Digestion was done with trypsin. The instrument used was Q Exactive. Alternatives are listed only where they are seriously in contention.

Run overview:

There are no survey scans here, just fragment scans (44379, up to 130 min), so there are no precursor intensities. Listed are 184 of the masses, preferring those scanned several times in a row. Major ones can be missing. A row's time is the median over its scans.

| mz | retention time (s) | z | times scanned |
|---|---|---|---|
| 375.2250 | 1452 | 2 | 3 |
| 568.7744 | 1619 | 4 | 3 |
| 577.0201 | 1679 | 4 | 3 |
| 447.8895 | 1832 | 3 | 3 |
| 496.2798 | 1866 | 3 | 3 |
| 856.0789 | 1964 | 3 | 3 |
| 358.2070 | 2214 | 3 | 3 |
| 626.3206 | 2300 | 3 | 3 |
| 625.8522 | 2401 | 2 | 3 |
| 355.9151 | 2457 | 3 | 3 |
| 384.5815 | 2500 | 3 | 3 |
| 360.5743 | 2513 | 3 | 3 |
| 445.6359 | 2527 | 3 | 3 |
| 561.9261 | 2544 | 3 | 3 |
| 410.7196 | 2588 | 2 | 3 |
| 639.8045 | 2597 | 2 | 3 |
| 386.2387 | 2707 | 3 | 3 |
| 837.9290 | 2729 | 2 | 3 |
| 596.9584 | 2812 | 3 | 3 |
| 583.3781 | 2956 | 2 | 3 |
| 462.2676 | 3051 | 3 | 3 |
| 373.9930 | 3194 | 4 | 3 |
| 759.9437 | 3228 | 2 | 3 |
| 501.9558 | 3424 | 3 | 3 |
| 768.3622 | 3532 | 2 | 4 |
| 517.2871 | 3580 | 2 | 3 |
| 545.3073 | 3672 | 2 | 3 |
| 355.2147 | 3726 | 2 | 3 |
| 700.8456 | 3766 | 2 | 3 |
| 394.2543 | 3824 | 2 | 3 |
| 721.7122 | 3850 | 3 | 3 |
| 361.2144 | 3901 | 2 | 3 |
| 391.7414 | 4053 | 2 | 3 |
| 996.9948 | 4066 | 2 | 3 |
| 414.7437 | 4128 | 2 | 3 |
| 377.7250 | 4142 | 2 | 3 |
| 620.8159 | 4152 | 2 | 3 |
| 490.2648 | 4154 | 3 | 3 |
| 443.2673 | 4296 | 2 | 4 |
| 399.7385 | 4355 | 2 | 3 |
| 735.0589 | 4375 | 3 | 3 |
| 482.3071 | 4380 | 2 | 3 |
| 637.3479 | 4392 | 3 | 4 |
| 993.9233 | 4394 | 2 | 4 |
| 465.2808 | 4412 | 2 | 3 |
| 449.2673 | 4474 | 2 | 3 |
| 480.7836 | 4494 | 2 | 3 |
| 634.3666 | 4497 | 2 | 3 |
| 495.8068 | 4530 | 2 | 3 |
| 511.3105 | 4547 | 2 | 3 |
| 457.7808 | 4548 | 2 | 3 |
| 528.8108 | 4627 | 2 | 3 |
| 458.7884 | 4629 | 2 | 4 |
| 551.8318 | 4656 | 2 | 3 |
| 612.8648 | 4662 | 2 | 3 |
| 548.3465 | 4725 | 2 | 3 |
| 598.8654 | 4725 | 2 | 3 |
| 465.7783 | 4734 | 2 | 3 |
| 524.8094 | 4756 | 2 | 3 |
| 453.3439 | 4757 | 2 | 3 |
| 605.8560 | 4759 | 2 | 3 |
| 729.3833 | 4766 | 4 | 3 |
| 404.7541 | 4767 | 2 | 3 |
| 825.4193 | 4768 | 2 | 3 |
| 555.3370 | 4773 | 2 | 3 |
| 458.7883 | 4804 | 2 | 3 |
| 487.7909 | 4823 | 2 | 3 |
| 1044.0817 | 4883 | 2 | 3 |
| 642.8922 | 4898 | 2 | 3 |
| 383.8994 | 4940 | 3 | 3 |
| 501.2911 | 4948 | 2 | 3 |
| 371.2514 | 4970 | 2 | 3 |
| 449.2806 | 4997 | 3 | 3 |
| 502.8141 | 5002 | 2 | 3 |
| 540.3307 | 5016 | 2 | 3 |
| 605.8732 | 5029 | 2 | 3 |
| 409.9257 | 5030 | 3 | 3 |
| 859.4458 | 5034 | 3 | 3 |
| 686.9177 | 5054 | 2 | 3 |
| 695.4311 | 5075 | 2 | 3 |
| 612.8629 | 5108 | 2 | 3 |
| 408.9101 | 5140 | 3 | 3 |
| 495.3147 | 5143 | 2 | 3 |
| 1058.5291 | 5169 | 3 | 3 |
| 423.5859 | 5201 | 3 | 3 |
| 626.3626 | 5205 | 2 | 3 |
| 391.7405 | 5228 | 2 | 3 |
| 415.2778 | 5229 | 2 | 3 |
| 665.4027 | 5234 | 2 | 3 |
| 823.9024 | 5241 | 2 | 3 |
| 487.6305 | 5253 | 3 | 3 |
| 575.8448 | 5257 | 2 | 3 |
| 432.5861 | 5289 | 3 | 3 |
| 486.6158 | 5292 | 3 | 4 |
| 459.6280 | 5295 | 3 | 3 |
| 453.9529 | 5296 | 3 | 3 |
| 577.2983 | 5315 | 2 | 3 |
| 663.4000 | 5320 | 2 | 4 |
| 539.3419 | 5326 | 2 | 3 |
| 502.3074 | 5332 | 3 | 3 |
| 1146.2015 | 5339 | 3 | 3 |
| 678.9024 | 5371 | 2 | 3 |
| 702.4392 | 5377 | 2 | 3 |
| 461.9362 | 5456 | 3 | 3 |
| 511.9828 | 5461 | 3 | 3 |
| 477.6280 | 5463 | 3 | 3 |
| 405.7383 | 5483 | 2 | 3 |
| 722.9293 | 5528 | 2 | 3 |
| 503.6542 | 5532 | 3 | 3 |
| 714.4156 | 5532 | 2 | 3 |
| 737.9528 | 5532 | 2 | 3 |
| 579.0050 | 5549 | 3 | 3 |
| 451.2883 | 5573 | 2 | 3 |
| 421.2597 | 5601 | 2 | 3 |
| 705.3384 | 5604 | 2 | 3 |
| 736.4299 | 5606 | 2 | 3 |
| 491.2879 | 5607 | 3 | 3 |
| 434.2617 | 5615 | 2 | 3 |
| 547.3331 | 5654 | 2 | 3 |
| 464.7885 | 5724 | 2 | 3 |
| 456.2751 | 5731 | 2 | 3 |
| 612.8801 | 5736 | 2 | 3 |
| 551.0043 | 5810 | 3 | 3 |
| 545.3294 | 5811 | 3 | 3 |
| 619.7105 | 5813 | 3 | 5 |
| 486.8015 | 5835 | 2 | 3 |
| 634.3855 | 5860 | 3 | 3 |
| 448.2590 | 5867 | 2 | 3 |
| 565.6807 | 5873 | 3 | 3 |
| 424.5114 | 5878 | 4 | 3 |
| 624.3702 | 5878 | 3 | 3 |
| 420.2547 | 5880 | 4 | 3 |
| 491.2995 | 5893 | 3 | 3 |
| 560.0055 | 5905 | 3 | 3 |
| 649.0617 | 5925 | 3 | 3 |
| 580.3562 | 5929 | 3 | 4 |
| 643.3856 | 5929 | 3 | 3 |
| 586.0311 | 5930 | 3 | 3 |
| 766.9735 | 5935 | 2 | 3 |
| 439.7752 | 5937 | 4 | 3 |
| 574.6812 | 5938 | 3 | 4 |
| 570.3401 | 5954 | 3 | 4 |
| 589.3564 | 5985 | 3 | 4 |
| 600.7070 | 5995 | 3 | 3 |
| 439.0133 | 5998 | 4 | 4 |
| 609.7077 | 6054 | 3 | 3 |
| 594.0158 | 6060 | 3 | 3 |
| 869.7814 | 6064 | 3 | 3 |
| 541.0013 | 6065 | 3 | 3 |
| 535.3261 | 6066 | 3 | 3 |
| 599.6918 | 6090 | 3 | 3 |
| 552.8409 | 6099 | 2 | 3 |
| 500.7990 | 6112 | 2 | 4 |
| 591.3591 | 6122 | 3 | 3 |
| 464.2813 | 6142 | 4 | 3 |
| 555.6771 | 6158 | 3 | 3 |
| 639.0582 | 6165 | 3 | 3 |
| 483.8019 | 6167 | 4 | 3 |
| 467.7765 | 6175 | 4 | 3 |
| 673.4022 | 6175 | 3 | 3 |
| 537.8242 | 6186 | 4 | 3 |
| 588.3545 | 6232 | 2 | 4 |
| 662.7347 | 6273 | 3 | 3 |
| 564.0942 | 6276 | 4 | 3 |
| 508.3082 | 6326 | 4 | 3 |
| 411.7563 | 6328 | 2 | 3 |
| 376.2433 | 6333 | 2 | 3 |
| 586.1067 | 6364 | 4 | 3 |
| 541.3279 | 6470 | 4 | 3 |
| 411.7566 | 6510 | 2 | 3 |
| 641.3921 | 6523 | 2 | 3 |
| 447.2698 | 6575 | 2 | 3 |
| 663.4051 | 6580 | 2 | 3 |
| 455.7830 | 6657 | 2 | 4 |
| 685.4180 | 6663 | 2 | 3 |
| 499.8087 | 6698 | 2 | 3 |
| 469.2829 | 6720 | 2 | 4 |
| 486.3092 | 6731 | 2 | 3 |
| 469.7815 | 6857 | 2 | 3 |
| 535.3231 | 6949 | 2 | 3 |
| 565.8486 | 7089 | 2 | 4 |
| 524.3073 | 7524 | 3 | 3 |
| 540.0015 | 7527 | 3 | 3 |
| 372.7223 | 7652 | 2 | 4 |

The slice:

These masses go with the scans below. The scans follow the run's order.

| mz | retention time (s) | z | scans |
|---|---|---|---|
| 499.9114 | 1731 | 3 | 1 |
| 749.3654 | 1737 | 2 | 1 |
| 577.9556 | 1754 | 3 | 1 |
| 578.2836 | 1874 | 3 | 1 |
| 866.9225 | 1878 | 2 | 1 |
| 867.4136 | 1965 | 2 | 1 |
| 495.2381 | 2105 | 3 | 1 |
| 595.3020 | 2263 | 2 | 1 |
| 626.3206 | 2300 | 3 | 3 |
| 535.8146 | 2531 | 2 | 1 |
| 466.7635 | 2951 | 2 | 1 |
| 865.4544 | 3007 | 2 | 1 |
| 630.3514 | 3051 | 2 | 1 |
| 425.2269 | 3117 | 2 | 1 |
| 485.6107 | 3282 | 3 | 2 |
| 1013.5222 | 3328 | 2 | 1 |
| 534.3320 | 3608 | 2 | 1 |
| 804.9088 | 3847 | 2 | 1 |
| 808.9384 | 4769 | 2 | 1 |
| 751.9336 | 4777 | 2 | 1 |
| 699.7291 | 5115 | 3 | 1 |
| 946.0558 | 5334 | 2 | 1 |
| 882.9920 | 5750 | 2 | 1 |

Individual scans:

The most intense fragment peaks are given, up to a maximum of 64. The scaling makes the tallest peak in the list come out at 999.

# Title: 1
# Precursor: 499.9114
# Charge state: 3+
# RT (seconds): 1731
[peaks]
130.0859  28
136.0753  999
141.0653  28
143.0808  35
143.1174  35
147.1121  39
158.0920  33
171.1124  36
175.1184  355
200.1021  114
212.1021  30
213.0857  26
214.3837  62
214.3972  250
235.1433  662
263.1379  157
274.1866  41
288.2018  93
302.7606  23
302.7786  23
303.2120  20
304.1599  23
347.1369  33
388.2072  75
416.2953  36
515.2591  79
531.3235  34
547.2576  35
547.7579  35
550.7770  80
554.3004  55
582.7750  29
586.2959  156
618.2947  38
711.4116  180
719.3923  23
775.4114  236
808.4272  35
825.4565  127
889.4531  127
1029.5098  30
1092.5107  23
Proposed sequence: YVAAGM[Oxidation]NPM[Oxidation]DLKR (confident, 99%)
Identified fragments:
175.12: y1+
303.21: y2+
416.30: y3+
531.32: y4+
775.41: y6+
388.21: y6++
889.45: y7+
547.26: y9++
582.78: y10++
618.29: y11++
263.14: b2+
158.09: y1-NH3+
711.41: y6-CH4SO+
825.46: y7-CH4SO+
1029.51: y9-CH4SO+
515.26: y9-CH4SO++
550.78: y10-CH4SO++
586.30: y11-CH4SO++
235.14: a2+
143.08: int(AA)
143.12: int(VA-CO)
171.11: int(VA)
200.10: int(AAG)
212.10: int(NP)
347.14: int(AAGM[Oxidation])
136.08: Imm-Y
547.76: y9++ isotope

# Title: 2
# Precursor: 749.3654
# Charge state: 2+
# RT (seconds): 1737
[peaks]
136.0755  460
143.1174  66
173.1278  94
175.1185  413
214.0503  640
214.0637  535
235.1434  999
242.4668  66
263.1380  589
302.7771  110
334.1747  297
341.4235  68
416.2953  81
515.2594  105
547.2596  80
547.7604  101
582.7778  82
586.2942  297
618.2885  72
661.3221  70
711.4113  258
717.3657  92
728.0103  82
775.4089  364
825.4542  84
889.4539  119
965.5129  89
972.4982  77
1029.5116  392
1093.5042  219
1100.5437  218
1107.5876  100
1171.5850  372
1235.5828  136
The same neutral mass as scan 1, at another charge and at about the same time. The peaks in common include scan 1's b2+, y1+, y3+, y6+, y7+, y9++, y10++ and y11++.
Proposed sequence: YVAAGM[Oxidation]NPM[Oxidation]DLKR (confident, 99%)
Identified fragments:
175.12: y1+
416.30: y3+
775.41: y6+
889.45: y7+
1093.50: y9+
547.26: y9++
582.78: y10++
1235.58: y11+
618.29: y11++
263.14: b2+
334.17: b3+
711.41: y6-CH4SO+
825.45: y7-CH4SO+
1029.51: y9-CH4SO+
515.26: y9-CH4SO++
1100.54: y10-CH4SO+
1171.59: y11-CH4SO+
586.29: y11-CH4SO++
235.14: a2+
717.37: prec-CH4SO++
136.08: Imm-Y
547.76: y9++ isotope

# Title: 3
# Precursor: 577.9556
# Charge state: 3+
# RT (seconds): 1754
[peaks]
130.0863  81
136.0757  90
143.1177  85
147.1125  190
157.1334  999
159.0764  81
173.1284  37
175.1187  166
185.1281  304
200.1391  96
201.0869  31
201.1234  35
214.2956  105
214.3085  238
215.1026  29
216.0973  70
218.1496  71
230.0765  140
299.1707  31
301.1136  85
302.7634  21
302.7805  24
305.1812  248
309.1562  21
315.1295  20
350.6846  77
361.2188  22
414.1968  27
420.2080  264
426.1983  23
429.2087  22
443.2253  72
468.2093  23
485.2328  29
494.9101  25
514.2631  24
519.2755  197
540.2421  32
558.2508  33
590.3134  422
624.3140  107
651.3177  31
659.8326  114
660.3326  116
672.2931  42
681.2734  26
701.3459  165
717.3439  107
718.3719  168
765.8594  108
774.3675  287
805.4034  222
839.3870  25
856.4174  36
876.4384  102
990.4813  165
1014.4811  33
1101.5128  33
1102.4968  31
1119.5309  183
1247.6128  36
Proposed sequence: ALDDAKQNASQAVDSAK (confident, 99%)
Identified fragments:
147.11: y1+
218.15: y2+
305.18: y3+
420.21: y4+
519.28: y5+
590.31: y6+
718.37: y7+
805.40: y8+
876.44: y9+
990.48: y10+
774.37: y15++
185.13: b2+
856.42: b8+
1014.48: b10+
130.09: y1-NH3+
200.14: y2-H2O+
201.12: y2-NH3+
701.35: y7-NH3+
350.68: y7-H2O++
1101.51: y11-NH3+
765.86: y15-NH3++
468.21: b5-H2O+
839.39: b8-NH3+
157.13: a2+
159.08: int(AS)
215.10: int(VD)
216.10: int(SQ)
299.17: int(QAV)
414.20: int(QAVD)
443.23: int(DAKQ)

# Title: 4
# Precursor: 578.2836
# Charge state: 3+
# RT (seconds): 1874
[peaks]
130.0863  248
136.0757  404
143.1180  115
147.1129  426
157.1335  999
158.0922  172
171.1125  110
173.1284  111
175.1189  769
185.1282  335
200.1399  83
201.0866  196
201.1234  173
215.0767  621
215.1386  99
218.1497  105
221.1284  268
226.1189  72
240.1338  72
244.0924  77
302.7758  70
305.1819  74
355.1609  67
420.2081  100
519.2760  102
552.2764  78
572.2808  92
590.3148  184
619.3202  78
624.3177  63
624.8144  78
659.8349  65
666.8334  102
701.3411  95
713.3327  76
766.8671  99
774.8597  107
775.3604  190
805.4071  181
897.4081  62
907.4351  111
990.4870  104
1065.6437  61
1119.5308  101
Relative to scan 3, the neutral mass is about 0.98 Da heavier. Recurring here: that scan's y1+, y2+, y3+, y4+, y5+, y6+, y8+ and y10+. Moved by the same mass, divided by the ion's charge: that scan's y15++ to 774.86.
Proposed sequence: ALDDAKQ[Deamidated]NASQAVDSAK (probable, 85%); or ALDDAKQN[Deamidated]ASQAVDSAK (unlikely, 15%)
Positional isomers that this scan does not fully resolve.
Identified fragments, assuming the first:
147.11: y1+
218.15: y2+
305.18: y3+
420.21: y4+
519.28: y5+
590.31: y6+
805.41: y8+
990.49: y10+
1119.53: y11+
624.32: y12++
659.83: y13++
774.86: y15++
185.13: b2+
130.09: y1-NH3+
200.14: y2-H2O+
201.12: y2-NH3+
701.34: y7-NH3+
157.13: a2+
572.28: prec-H2O+++
143.12: int(AV-CO)
171.11: int(AV)
244.09: int(Q[Deamidated]N)
624.81: y12++ isotope
775.36: y15++ isotope

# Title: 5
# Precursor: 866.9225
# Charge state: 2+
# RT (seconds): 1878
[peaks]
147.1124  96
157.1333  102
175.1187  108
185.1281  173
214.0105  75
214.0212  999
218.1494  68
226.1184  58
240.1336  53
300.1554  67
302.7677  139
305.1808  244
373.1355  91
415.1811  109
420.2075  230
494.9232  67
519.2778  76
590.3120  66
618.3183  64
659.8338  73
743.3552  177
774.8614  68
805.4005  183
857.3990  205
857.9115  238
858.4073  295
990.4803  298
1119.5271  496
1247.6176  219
The same neutral mass as scan 4, at another charge and at about the same time. Recurring here: that scan's y4+, y5+, y6+, y8+, y10+, y11+, y13++ and y15++.
Proposed sequence: ALDDAKQ[Deamidated]NASQAVDSAK (confident, 99%)
Identified fragments:
147.11: y1+
218.15: y2+
305.18: y3+
420.21: y4+
519.28: y5+
590.31: y6+
805.40: y8+
990.48: y10+
1119.53: y11+
1247.62: y12+
659.83: y13++
774.86: y15++
185.13: b2+
300.16: b3+
415.18: b4+
743.36: b7+
857.40: b8+
157.13: a2+
857.91: prec-H2O++
858.41: prec-NH3++

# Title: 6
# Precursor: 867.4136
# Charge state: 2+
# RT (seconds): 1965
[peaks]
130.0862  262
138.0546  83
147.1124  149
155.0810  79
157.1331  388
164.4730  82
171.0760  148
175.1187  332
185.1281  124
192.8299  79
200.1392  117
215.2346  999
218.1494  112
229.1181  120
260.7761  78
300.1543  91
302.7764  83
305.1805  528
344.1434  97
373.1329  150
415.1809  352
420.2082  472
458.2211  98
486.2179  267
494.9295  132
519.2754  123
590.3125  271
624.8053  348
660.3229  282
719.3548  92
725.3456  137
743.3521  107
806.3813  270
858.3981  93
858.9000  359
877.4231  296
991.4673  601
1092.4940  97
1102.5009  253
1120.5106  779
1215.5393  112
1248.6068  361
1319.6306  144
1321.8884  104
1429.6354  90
Against scan 5, the neutral mass is about 0.98 Da heavier. The peaks in common include that scan's b4+, b7+, y1+, y2+, y3+, y4+, y5+ and y6+. Shifted by that mass, divided by the ion's charge: that scan's y8+ to 806.38, y10+ to 991.47, y11+ to 1120.51, y12+ to 1248.61, y13++ to 660.32.
Proposed sequence: ALDDAKQ[Deamidated]NASQ[Deamidated]AVDSAK (confident, 99%)
Identified fragments:
147.11: y1+
218.15: y2+
305.18: y3+
420.21: y4+
519.28: y5+
590.31: y6+
719.35: y7+
806.38: y8+
877.42: y9+
991.47: y10+
1120.51: y11+
1248.61: y12+
624.81: y12++
1319.63: y13+
660.32: y13++
185.13: b2+
300.15: b3+
415.18: b4+
486.22: b5+
743.35: b7+
1215.54: b12+
1429.64: b14+
130.09: y1-NH3+
200.14: y2-H2O+
1102.50: y11-H2O+
725.35: b7-H2O+
157.13: a2+
458.22: a5+
858.40: prec-H2O++
858.90: prec-NH3++
229.12: int(LD)
344.14: int(LDD)

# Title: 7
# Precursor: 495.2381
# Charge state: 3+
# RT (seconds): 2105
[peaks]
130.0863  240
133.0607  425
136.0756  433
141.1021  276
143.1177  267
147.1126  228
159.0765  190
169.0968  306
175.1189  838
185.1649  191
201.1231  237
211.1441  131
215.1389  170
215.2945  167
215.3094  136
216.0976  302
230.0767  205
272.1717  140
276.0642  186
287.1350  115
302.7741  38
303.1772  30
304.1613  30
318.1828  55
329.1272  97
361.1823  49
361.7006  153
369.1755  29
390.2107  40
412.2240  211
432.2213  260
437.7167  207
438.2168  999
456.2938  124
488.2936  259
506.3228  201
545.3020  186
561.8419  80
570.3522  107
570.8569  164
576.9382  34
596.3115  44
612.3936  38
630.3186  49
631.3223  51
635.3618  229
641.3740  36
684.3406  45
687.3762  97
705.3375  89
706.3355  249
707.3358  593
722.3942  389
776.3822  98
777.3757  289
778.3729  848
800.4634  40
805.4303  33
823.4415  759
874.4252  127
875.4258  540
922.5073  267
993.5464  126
Proposed sequence: DC[Carbamidomethyl]NTAVTSFANKR (confident, 99%)
Identified fragments:
175.12: y1+
488.29: y4+
635.36: y5+
318.18: y5++
722.39: y6+
361.70: y6++
823.44: y7+
412.22: y7++
922.51: y8+
993.55: y9+
276.06: b2+
805.43: y7-H2O+
596.31: y11-NH3++
287.14: int(NTA)
Further peaks fit a co-eluting peptide: IPAC[Carbamidomethyl]IAGER (2+, m/z 493.76): b2+ 211.14, y2+ 304.16, y3+ 361.18, y4+ 432.22, y5+ 545.30, y6+ 705.34

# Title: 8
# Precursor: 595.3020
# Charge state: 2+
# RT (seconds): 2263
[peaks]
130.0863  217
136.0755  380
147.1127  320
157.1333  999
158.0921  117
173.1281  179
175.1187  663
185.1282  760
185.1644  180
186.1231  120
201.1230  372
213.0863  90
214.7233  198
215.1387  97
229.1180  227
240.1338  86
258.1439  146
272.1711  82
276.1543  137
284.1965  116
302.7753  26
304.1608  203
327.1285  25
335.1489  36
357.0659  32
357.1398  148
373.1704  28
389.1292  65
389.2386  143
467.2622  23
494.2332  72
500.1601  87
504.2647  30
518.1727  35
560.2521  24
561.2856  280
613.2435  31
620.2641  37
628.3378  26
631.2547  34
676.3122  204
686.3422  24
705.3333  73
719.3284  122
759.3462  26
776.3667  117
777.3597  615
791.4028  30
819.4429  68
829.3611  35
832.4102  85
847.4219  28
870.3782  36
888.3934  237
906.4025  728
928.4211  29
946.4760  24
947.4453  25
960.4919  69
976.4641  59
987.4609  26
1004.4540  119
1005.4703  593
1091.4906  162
Proposed sequence: ALVETDGDIEK (confident, 99%)
Identified fragments:
147.11: y1+
276.15: y2+
389.24: y3+
504.26: y4+
561.29: y5+
676.31: y6+
777.36: y7+
906.40: y8+
1005.47: y9+
185.13: b2+
284.20: b3+
130.09: y1-NH3+
258.14: y2-H2O+
759.35: y7-H2O+
888.39: y8-H2O+
987.46: y9-H2O+
494.23: y9-H2O++
157.13: a2+
201.12: int(VE-CO)
229.12: int(VE)
389.13: int(TDGD)

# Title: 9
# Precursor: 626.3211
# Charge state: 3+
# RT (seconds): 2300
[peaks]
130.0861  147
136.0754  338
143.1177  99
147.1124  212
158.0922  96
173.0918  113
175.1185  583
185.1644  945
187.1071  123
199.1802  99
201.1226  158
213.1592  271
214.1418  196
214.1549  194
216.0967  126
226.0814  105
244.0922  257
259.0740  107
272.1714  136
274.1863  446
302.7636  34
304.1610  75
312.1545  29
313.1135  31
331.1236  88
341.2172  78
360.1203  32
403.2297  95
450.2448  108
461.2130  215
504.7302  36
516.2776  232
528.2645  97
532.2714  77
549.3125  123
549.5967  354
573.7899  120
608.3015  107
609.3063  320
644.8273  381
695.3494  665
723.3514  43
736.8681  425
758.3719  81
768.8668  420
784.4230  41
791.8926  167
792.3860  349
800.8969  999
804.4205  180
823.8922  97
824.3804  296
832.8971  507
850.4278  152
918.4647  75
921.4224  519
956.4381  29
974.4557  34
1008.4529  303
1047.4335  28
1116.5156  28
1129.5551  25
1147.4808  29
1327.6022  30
Proposed sequence: LVQM[Oxidation]TAADRTEIEEVR (confident, 99%)
Identified fragments:
175.12: y1+
274.19: y2+
403.23: y3+
532.27: y4+
516.28: y8++
573.79: y9++
609.31: y10++
644.83: y11++
695.35: y12++
768.87: y13++
832.90: y14++
213.16: b2+
341.22: b3+
158.09: y1-NH3+
1129.56: y9-NH3+
736.87: y13-CH4SO++
800.90: y14-CH4SO++
823.89: y14-H2O++
824.38: y14-NH3++
185.16: a2+
173.09: int(TA)

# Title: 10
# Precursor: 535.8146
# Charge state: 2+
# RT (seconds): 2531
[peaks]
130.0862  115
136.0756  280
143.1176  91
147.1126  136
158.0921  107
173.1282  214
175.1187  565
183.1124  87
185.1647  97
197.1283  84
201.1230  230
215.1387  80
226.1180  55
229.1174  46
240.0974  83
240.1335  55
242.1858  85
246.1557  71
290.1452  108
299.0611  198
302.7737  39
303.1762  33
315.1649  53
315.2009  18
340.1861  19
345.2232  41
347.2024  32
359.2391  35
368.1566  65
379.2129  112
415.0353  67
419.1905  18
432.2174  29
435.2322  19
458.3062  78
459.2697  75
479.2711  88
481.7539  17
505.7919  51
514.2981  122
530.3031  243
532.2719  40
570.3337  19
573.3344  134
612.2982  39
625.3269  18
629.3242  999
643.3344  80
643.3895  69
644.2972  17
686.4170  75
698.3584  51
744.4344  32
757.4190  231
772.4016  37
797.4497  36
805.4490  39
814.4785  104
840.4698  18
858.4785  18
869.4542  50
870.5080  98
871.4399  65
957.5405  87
Proposed sequence: ISLKM[Oxidation]HAVR (likely, 75%); or ISLKMH[Oxidation]AVR (unlikely, 5%); or something unlisted (unlikely, 20%)
Positional isomers that this scan does not fully resolve.
Identified fragments, assuming the first:
175.12: y1+
345.22: y3+
629.32: y5+
315.16: y5++
757.42: y6+
379.21: y6++
870.51: y7+
957.54: y8+
479.27: y8++
201.12: b2+
797.45: b7+
158.09: y1-NH3+
612.30: y5-NH3+
183.11: b2-H2O+
173.13: a2+
242.19: int(LK)

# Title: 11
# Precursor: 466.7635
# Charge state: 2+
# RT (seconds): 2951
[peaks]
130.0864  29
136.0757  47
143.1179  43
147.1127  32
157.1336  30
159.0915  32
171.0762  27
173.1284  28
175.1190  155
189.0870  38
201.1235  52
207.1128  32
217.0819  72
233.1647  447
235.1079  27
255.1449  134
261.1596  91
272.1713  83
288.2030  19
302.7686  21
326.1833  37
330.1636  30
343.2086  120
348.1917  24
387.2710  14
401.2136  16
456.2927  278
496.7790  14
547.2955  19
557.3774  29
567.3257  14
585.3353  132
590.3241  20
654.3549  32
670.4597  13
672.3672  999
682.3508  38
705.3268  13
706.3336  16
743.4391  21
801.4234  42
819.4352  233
Proposed sequence: LFSELAPR (confident, 99%)
Identified fragments:
175.12: y1+
272.17: y2+
343.21: y3+
456.29: y4+
585.34: y5+
672.37: y6+
819.44: y7+
261.16: b2+
348.19: b3+
590.32: b5+
255.14: y2-NH3+
326.18: y3-NH3+
567.33: y5-H2O+
654.35: y6-H2O+
801.42: y7-H2O+
401.21: y7-H2O++
233.16: a2+
189.09: int(SE-CO)
207.11: int(FS-CO)
217.08: int(SE)
235.11: int(FS)
330.16: int(SEL)

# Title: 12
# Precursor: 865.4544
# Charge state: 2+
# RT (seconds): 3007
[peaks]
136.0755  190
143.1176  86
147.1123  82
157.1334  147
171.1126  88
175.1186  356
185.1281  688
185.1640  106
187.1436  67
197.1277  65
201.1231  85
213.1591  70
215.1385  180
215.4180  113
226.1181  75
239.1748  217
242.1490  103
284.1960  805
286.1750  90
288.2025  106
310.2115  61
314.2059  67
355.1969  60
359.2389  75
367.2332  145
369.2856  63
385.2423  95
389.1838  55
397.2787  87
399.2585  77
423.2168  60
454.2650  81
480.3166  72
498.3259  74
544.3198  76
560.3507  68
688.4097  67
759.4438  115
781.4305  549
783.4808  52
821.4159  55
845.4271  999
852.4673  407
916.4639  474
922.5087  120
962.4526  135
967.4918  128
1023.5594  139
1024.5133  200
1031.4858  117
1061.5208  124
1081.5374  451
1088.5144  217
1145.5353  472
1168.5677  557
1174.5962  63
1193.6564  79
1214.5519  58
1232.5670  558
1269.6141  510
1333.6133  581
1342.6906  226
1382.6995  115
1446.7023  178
Proposed sequence: IAVLTSGGDAPGM[Oxidation]NAAIR (confident, 98%)
Identified fragments:
175.12: y1+
288.20: y2+
359.24: y3+
544.32: y5+
845.43: y8+
916.46: y9+
1031.49: y10+
1088.51: y11+
1145.54: y12+
1232.57: y13+
1333.61: y14+
1446.70: y15+
185.13: b2+
284.20: b3+
397.28: b4+
498.33: b5+
781.43: y8-CH4SO+
852.47: y9-CH4SO+
967.49: y10-CH4SO+
1024.51: y11-CH4SO+
1081.54: y12-CH4SO+
1214.55: y13-H2O+
1269.61: y14-CH4SO+
1382.70: y15-CH4SO+
480.32: b5-H2O+
1168.57: b13-H2O+
157.13: a2+
369.29: a4+
143.12: int(AV-CO)
171.11: int(AV)
185.16: int(VL-CO)
187.14: int(LT-CO)
197.13: int(LT-H2O)
213.16: int(VL)
215.14: int(LT)
226.12: int(APG)
314.21: int(VLT)
385.24: int(AVLT)

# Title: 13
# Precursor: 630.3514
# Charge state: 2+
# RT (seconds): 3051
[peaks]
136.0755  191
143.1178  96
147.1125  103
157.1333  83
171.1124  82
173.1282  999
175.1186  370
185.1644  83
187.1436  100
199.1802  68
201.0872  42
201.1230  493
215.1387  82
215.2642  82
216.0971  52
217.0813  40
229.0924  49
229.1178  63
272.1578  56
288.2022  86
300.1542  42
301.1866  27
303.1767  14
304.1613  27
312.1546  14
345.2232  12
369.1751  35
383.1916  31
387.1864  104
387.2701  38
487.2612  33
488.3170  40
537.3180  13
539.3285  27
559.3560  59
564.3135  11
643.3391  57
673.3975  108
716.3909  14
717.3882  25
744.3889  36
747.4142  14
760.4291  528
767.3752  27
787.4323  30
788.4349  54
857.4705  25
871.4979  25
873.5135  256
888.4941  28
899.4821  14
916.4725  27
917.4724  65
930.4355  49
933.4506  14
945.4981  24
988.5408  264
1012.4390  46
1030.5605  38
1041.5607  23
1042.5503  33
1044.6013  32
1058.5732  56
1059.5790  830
Proposed sequence: TVADISNATVLR (confident, 99%)
Identified fragments:
175.12: y1+
288.20: y2+
387.27: y3+
488.32: y4+
559.36: y5+
673.40: y6+
760.43: y7+
873.51: y8+
988.54: y9+
1059.58: y10+
201.12: b2+
272.16: b3+
387.19: b4+
1041.56: y10-H2O+
1042.55: y10-NH3+
369.18: b4-H2O+
173.13: a2+
143.12: int(VA-CO)
171.11: int(VA)
229.12: int(DI)
300.15: int(ADI)

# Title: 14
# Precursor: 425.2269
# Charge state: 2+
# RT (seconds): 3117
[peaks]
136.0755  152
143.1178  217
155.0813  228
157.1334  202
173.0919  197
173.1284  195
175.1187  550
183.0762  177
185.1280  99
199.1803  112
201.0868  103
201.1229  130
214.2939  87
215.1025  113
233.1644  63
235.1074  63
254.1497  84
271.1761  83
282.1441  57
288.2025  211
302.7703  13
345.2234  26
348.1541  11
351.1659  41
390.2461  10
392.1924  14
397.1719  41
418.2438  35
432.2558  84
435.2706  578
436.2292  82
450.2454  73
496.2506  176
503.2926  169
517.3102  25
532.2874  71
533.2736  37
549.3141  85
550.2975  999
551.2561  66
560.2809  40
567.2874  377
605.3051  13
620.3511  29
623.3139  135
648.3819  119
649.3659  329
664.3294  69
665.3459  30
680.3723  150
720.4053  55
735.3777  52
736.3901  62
Proposed sequence: EAVDFLR (confident, 98%)
Identified fragments:
175.12: y1+
288.20: y2+
435.27: y3+
550.30: y4+
649.37: y5+
720.41: y6+
201.09: b2+
271.18: y2-NH3+
418.24: y3-NH3+
532.29: y4-H2O+
533.27: y4-NH3+
183.08: b2-H2O+
282.14: b3-H2O+
397.17: b4-H2O+
173.09: a2+
215.10: int(VD)

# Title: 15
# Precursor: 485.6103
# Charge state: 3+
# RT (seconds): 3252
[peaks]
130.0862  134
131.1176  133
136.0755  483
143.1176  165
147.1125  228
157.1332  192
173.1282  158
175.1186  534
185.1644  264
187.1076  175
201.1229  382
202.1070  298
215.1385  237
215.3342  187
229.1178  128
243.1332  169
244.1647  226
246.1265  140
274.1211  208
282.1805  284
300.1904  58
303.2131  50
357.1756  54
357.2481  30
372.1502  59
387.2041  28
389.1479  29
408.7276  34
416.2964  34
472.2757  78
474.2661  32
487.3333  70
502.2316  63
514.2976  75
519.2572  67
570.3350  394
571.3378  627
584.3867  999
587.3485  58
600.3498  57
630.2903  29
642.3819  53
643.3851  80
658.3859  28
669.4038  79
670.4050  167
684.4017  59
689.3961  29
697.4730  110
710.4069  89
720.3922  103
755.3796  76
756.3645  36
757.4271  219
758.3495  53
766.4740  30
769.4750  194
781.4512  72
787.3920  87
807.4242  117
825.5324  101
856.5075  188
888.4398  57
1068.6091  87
Proposed sequence: LC[Carbamidomethyl]LDQQLPAIKR (confident, 99%)
Identified fragments:
175.12: y1+
303.21: y2+
416.30: y3+
487.33: y4+
584.39: y5+
697.47: y6+
825.53: y7+
1068.61: y9+
274.12: b2+
387.20: b3+
502.23: b4+
630.29: b5+
758.35: b6+
246.13: a2+
282.18: int(LPA)
357.18: int(LDQ)
372.15: int(DQQ)
389.15: int(C[Carbamidomethyl]LD)

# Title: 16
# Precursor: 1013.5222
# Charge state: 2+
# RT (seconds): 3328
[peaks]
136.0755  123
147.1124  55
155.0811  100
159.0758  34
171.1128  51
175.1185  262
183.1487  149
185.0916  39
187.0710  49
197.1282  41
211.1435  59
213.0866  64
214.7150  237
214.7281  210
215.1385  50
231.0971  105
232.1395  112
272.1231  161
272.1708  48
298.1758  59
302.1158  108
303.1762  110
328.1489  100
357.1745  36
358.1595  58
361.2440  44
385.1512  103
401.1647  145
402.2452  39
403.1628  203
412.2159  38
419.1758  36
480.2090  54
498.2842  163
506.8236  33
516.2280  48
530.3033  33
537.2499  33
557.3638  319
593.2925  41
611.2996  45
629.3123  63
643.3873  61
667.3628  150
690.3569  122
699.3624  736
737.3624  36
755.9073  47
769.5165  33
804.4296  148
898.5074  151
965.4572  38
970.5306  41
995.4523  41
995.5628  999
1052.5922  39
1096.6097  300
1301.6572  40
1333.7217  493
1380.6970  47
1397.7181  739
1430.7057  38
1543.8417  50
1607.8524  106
Proposed sequence: STTEPLPGM[Oxidation]TPPSALQVAGR (confident, 99%)
Identified fragments:
175.12: y1+
232.14: y2+
303.18: y3+
402.25: y4+
530.30: y5+
643.39: y6+
898.51: y9+
995.56: y10+
498.28: y10++
1096.61: y11+
1397.72: y14+
699.36: y14++
755.91: y15++
1607.85: y16+
804.43: y16++
419.18: b4+
516.23: b5+
629.31: b6+
1333.72: y14-CH4SO+
1380.70: y14-NH3+
667.36: y14-CH4SO++
690.36: y14-H2O++
272.12: b3-H2O+
401.16: b4-H2O+
611.30: b6-H2O+
155.08: int(PG)
159.08: int(SA)
171.11: int(VA)
183.15: int(PL-CO)
185.09: int(PS)
211.14: int(PL)
213.09: int(TE-H2O)
231.10: int(TE)
302.12: int(PGM[Oxidation])
328.15: int(TEP)
403.16: int(PGM[Oxidation]T)

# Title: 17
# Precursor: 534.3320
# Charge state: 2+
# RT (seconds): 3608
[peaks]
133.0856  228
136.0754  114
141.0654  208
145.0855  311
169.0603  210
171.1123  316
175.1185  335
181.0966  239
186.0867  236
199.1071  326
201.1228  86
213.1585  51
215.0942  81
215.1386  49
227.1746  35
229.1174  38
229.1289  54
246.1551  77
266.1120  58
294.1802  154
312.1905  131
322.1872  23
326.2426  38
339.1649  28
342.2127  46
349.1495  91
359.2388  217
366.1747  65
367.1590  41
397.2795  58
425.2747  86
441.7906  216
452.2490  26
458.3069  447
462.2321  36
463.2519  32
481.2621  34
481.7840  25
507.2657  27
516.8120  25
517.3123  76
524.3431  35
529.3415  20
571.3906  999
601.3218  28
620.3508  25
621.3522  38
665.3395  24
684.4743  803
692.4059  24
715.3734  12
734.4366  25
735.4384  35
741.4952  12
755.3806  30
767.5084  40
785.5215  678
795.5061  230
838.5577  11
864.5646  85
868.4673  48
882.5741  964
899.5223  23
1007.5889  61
Proposed sequence: ANPTILVIAR (confident, 99%)
Identified fragments:
175.12: y1+
246.16: y2+
359.24: y3+
458.31: y4+
571.39: y5+
684.47: y6+
785.52: y7+
882.57: y8+
441.79: y8++
186.09: b2+
229.13: y2-NH3+
342.21: y3-NH3+
767.51: y7-H2O+
864.56: y8-H2O+
169.06: b2-NH3+
266.11: b3-NH3+
366.17: b4-H2O+
367.16: b4-NH3+
171.11: int(PT-CO)
181.10: int(PT-H2O)
199.11: int(PT)
213.16: int(LV)
215.14: int(TI)
227.17: int(IL)
294.18: int(PTI-H2O)
312.19: int(PTI)
326.24: int(ILV)
397.28: int(LVIA)
425.27: int(PTIL)
524.34: int(PTILV)

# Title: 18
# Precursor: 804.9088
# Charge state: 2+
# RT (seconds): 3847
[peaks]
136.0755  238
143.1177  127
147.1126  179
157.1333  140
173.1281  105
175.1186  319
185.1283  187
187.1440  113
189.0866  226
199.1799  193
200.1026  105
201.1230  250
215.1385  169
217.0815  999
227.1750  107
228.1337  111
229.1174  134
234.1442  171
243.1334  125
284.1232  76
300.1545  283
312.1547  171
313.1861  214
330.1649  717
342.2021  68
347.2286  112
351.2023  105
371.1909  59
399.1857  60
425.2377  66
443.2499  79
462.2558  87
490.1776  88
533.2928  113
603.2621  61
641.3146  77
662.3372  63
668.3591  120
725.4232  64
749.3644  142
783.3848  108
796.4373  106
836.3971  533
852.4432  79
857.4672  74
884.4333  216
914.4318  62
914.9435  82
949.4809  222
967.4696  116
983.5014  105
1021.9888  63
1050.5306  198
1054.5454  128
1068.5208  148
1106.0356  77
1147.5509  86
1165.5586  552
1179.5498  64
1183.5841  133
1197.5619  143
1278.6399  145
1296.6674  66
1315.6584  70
Proposed sequence: SELIDTISSEADISK as its M+1 isotope (confident, 99%)
Identified fragments:
147.11: y1+
234.14: y2+
347.23: y3+
462.26: y4+
533.29: y5+
662.34: y6+
749.36: y7+
836.40: y8+
949.48: y9+
1050.53: y10+
1165.56: y11+
1278.64: y12+
217.08: b2+
330.16: b3+
443.25: b4+
1147.55: y11-H2O+
312.15: b3-H2O+
425.24: b4-H2O+
641.31: b6-H2O+
189.09: a2+
173.13: int(IS-CO)
187.14: int(TI-CO)
199.18: int(LI-CO)
201.12: int(IS)
215.14: int(TI)
227.18: int(LI)
229.12: int(ID)
243.13: int(EL)
300.15: int(ADI)
342.20: int(LID)

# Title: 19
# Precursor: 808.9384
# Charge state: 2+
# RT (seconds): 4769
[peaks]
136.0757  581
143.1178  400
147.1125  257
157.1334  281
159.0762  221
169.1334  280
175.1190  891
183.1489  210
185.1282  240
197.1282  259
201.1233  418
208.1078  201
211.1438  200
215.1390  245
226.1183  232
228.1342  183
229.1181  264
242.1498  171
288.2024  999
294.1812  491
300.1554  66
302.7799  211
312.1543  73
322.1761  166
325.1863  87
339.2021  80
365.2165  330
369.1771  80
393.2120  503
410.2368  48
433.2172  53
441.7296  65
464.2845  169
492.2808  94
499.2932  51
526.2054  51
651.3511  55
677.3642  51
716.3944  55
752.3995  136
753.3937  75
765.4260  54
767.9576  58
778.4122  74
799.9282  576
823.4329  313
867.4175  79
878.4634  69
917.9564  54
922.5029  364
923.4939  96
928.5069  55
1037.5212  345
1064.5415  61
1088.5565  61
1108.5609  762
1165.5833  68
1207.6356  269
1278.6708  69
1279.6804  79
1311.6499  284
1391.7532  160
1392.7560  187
Proposed sequence: QPLAVADVATTFDIR (confident, 99%)
Identified fragments:
175.12: y1+
288.20: y2+
651.35: y5+
752.40: y6+
823.43: y7+
922.50: y8+
1037.52: y9+
1108.56: y10+
1207.64: y11+
1278.67: y12+
1391.75: y13+
226.12: b2+
339.20: b3+
410.24: b4+
208.11: b2-H2O+
322.18: b3-NH3+
393.21: b4-NH3+
492.28: b5-NH3+
677.36: b7-H2O+
1311.65: b13-H2O+
799.93: prec-H2O++
157.13: int(LA-CO)
183.15: int(PL-CO)
185.13: int(LA)
201.12: int(DI-CO)
211.14: int(PL)
229.12: int(DI)
242.15: int(AVA)
1279.68: y12+ isotope
1392.76: y13+ isotope

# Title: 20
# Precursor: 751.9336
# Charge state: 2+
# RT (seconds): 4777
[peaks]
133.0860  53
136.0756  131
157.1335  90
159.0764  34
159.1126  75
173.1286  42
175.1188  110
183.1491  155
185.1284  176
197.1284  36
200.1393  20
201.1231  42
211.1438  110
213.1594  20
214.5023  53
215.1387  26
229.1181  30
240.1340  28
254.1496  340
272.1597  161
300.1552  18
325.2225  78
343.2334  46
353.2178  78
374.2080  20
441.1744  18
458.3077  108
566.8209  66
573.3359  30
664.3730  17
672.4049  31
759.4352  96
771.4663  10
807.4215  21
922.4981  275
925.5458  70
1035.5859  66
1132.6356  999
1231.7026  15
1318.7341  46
Proposed sequence: LASVPIYSVDALVR (confident, 99%)
Identified fragments:
175.12: y1+
458.31: y4+
573.34: y5+
672.40: y6+
759.44: y7+
922.50: y8+
1035.59: y9+
1132.64: y10+
566.82: y10++
1231.70: y11+
1318.73: y12+
185.13: b2+
272.16: b3+
254.15: b3-H2O+
353.22: b4-H2O+
157.13: a2+
159.08: int(AS)
183.15: int(PI-CO)
197.13: int(VP)
211.14: int(PI)
213.16: int(LV)
300.16: int(DAL)
374.21: int(PIY)
136.08: Imm-Y

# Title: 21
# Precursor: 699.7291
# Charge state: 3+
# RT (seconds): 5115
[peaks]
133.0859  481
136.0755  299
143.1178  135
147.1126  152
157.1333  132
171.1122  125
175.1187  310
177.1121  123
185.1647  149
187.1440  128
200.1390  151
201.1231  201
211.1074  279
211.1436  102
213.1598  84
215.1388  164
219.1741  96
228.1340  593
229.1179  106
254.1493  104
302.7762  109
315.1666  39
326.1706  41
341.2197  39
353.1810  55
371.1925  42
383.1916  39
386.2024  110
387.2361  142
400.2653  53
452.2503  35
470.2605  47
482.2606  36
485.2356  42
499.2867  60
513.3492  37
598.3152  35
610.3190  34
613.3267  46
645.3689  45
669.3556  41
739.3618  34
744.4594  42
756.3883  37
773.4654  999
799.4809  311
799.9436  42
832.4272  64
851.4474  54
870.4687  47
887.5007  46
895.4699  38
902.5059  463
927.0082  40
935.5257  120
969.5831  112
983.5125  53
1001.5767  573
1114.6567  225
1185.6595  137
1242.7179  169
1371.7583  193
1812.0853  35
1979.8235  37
Proposed sequence: VQSALNIEQIVEPYIRPK (confident, 99%)
Identified fragments:
147.11: y1+
400.27: y3+
513.35: y4+
773.47: y6+
387.24: y6++
902.51: y7+
1001.58: y8+
1114.66: y9+
1242.72: y10+
1371.76: y11+
799.94: y13++
935.53: y16++
228.13: b2+
315.17: b3+
386.20: b4+
499.29: b5+
613.33: b6+
983.51: b9+
927.01: y16-NH3++
211.11: b2-NH3+
482.26: b5-NH3+
200.14: a2+
185.16: int(IV-CO)
201.12: int(VE-CO)
213.16: int(IV)
229.12: int(VE)
326.17: int(VEP)
341.22: int(LNI)
353.18: int(IEQ-H2O)
371.19: int(IEQ)
470.26: int(LNIE)
485.24: int(NIEQ)
136.08: Imm-Y

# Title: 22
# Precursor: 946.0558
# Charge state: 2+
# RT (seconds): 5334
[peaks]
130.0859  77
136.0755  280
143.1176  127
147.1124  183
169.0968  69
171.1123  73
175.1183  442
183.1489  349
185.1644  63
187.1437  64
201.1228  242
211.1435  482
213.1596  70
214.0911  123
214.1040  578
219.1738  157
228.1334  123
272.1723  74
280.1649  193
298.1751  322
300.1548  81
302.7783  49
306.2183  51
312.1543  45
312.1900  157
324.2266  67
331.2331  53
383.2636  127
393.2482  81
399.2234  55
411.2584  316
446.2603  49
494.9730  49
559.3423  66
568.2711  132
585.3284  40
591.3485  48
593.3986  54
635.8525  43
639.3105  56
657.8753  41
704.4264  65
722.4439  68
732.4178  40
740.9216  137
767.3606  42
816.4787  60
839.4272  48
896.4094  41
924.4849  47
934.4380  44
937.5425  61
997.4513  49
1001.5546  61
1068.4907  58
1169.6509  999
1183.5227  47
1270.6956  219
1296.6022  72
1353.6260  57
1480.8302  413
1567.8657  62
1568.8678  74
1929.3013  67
Proposed sequence: LPLSPLTPAGQASVLDALK (probable, 90%)
Identified fragments:
147.11: y1+
331.23: y3+
446.26: y4+
559.34: y5+
816.48: y8+
1001.55: y10+
1169.65: y12+
585.33: y12++
1270.70: y13+
635.85: y13++
1480.83: y15+
740.92: y15++
1567.87: y16+
211.14: b2+
324.23: b3+
411.26: b4+
722.44: b7+
130.09: y1-NH3+
306.22: b3-H2O+
393.25: b4-H2O+
704.43: b7-H2O+
183.15: a2+
383.26: a4+
169.10: int(PA)
185.16: int(VL-CO)
201.12: int(LS)
213.16: int(VL)
280.16: int(PLS-H2O)
298.18: int(PLS)
300.15: int(LDA)
312.19: int(PLT)
399.22: int(SPLT)
1568.87: y16+ isotope

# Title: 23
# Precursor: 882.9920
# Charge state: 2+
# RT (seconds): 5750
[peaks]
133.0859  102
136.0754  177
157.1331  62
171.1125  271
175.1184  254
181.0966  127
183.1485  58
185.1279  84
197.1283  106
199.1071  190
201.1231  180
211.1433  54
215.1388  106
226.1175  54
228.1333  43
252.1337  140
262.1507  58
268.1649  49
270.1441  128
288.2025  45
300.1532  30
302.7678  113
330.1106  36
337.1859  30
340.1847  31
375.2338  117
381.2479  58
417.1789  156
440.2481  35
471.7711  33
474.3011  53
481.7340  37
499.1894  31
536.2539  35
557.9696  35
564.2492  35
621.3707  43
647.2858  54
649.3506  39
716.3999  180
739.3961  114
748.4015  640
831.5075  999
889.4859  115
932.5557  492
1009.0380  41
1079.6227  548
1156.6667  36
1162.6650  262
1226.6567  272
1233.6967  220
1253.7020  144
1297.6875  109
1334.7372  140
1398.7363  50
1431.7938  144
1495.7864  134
Proposed sequence: LGVPTAM[Oxidation]FTPLFVISR (confident, 99%)
Identified fragments:
175.12: y1+
262.15: y2+
375.23: y3+
474.30: y4+
621.37: y5+
831.51: y7+
932.56: y8+
1079.62: y9+
1226.66: y10+
1297.69: y11+
649.35: y11++
1398.74: y12+
1495.79: y13+
748.40: y13++
171.11: b2+
1162.67: y10-CH4SO+
1233.70: y11-CH4SO+
1334.74: y12-CH4SO+
1431.79: y13-CH4SO+
716.40: y13-CH4SO++
739.40: y13-H2O++
181.10: int(PT-H2O)
183.15: int(PL-CO)
197.13: int(VP)
199.11: int(PT)
201.12: int(IS)
211.14: int(PL)
252.13: int(PTA-H2O)
270.14: int(PTA)
417.18: int(PTAM[Oxidation])
564.25: int(PTAM[Oxidation]F)

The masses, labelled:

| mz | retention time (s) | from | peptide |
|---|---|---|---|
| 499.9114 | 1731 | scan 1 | YVAAGM[Oxidation]NPM[Oxidation]DLKR |
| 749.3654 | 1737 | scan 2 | YVAAGM[Oxidation]NPM[Oxidation]DLKR |
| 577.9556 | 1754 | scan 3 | ALDDAKQNASQAVDSAK |
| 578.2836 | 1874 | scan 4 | ALDDAKQ[Deamidated]NASQAVDSAK (site uncertain) |
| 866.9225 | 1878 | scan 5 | ALDDAKQ[Deamidated]NASQAVDSAK |
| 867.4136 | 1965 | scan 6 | ALDDAKQ[Deamidated]NASQ[Deamidated]AVDSAK |
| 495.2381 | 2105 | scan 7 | DC[Carbamidomethyl]NTAVTSFANKR |
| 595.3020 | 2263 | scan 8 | ALVETDGDIEK |
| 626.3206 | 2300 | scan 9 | LVQM[Oxidation]TAADRTEIEEVR |
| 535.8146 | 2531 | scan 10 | ISLKM[Oxidation]HAVR (uncertain) |
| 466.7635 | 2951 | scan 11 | LFSELAPR |
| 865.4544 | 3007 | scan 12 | IAVLTSGGDAPGM[Oxidation]NAAIR |
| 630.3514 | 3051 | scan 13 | TVADISNATVLR |
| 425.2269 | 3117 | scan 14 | EAVDFLR |
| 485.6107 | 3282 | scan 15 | LC[Carbamidomethyl]LDQQLPAIKR |
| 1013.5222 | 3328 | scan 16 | STTEPLPGM[Oxidation]TPPSALQVAGR |
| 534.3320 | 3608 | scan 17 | ANPTILVIAR |
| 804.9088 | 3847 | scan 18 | SELIDTISSEADISK as its M+1 isotope |
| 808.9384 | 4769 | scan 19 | QPLAVADVATTFDIR |
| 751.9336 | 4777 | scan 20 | LASVPIYSVDALVR |
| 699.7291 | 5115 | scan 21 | VQSALNIEQIVEPYIRPK |
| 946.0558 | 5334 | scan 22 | LPLSPLTPAGQASVLDALK |
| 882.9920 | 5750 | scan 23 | LGVPTAM[Oxidation]FTPLFVISR |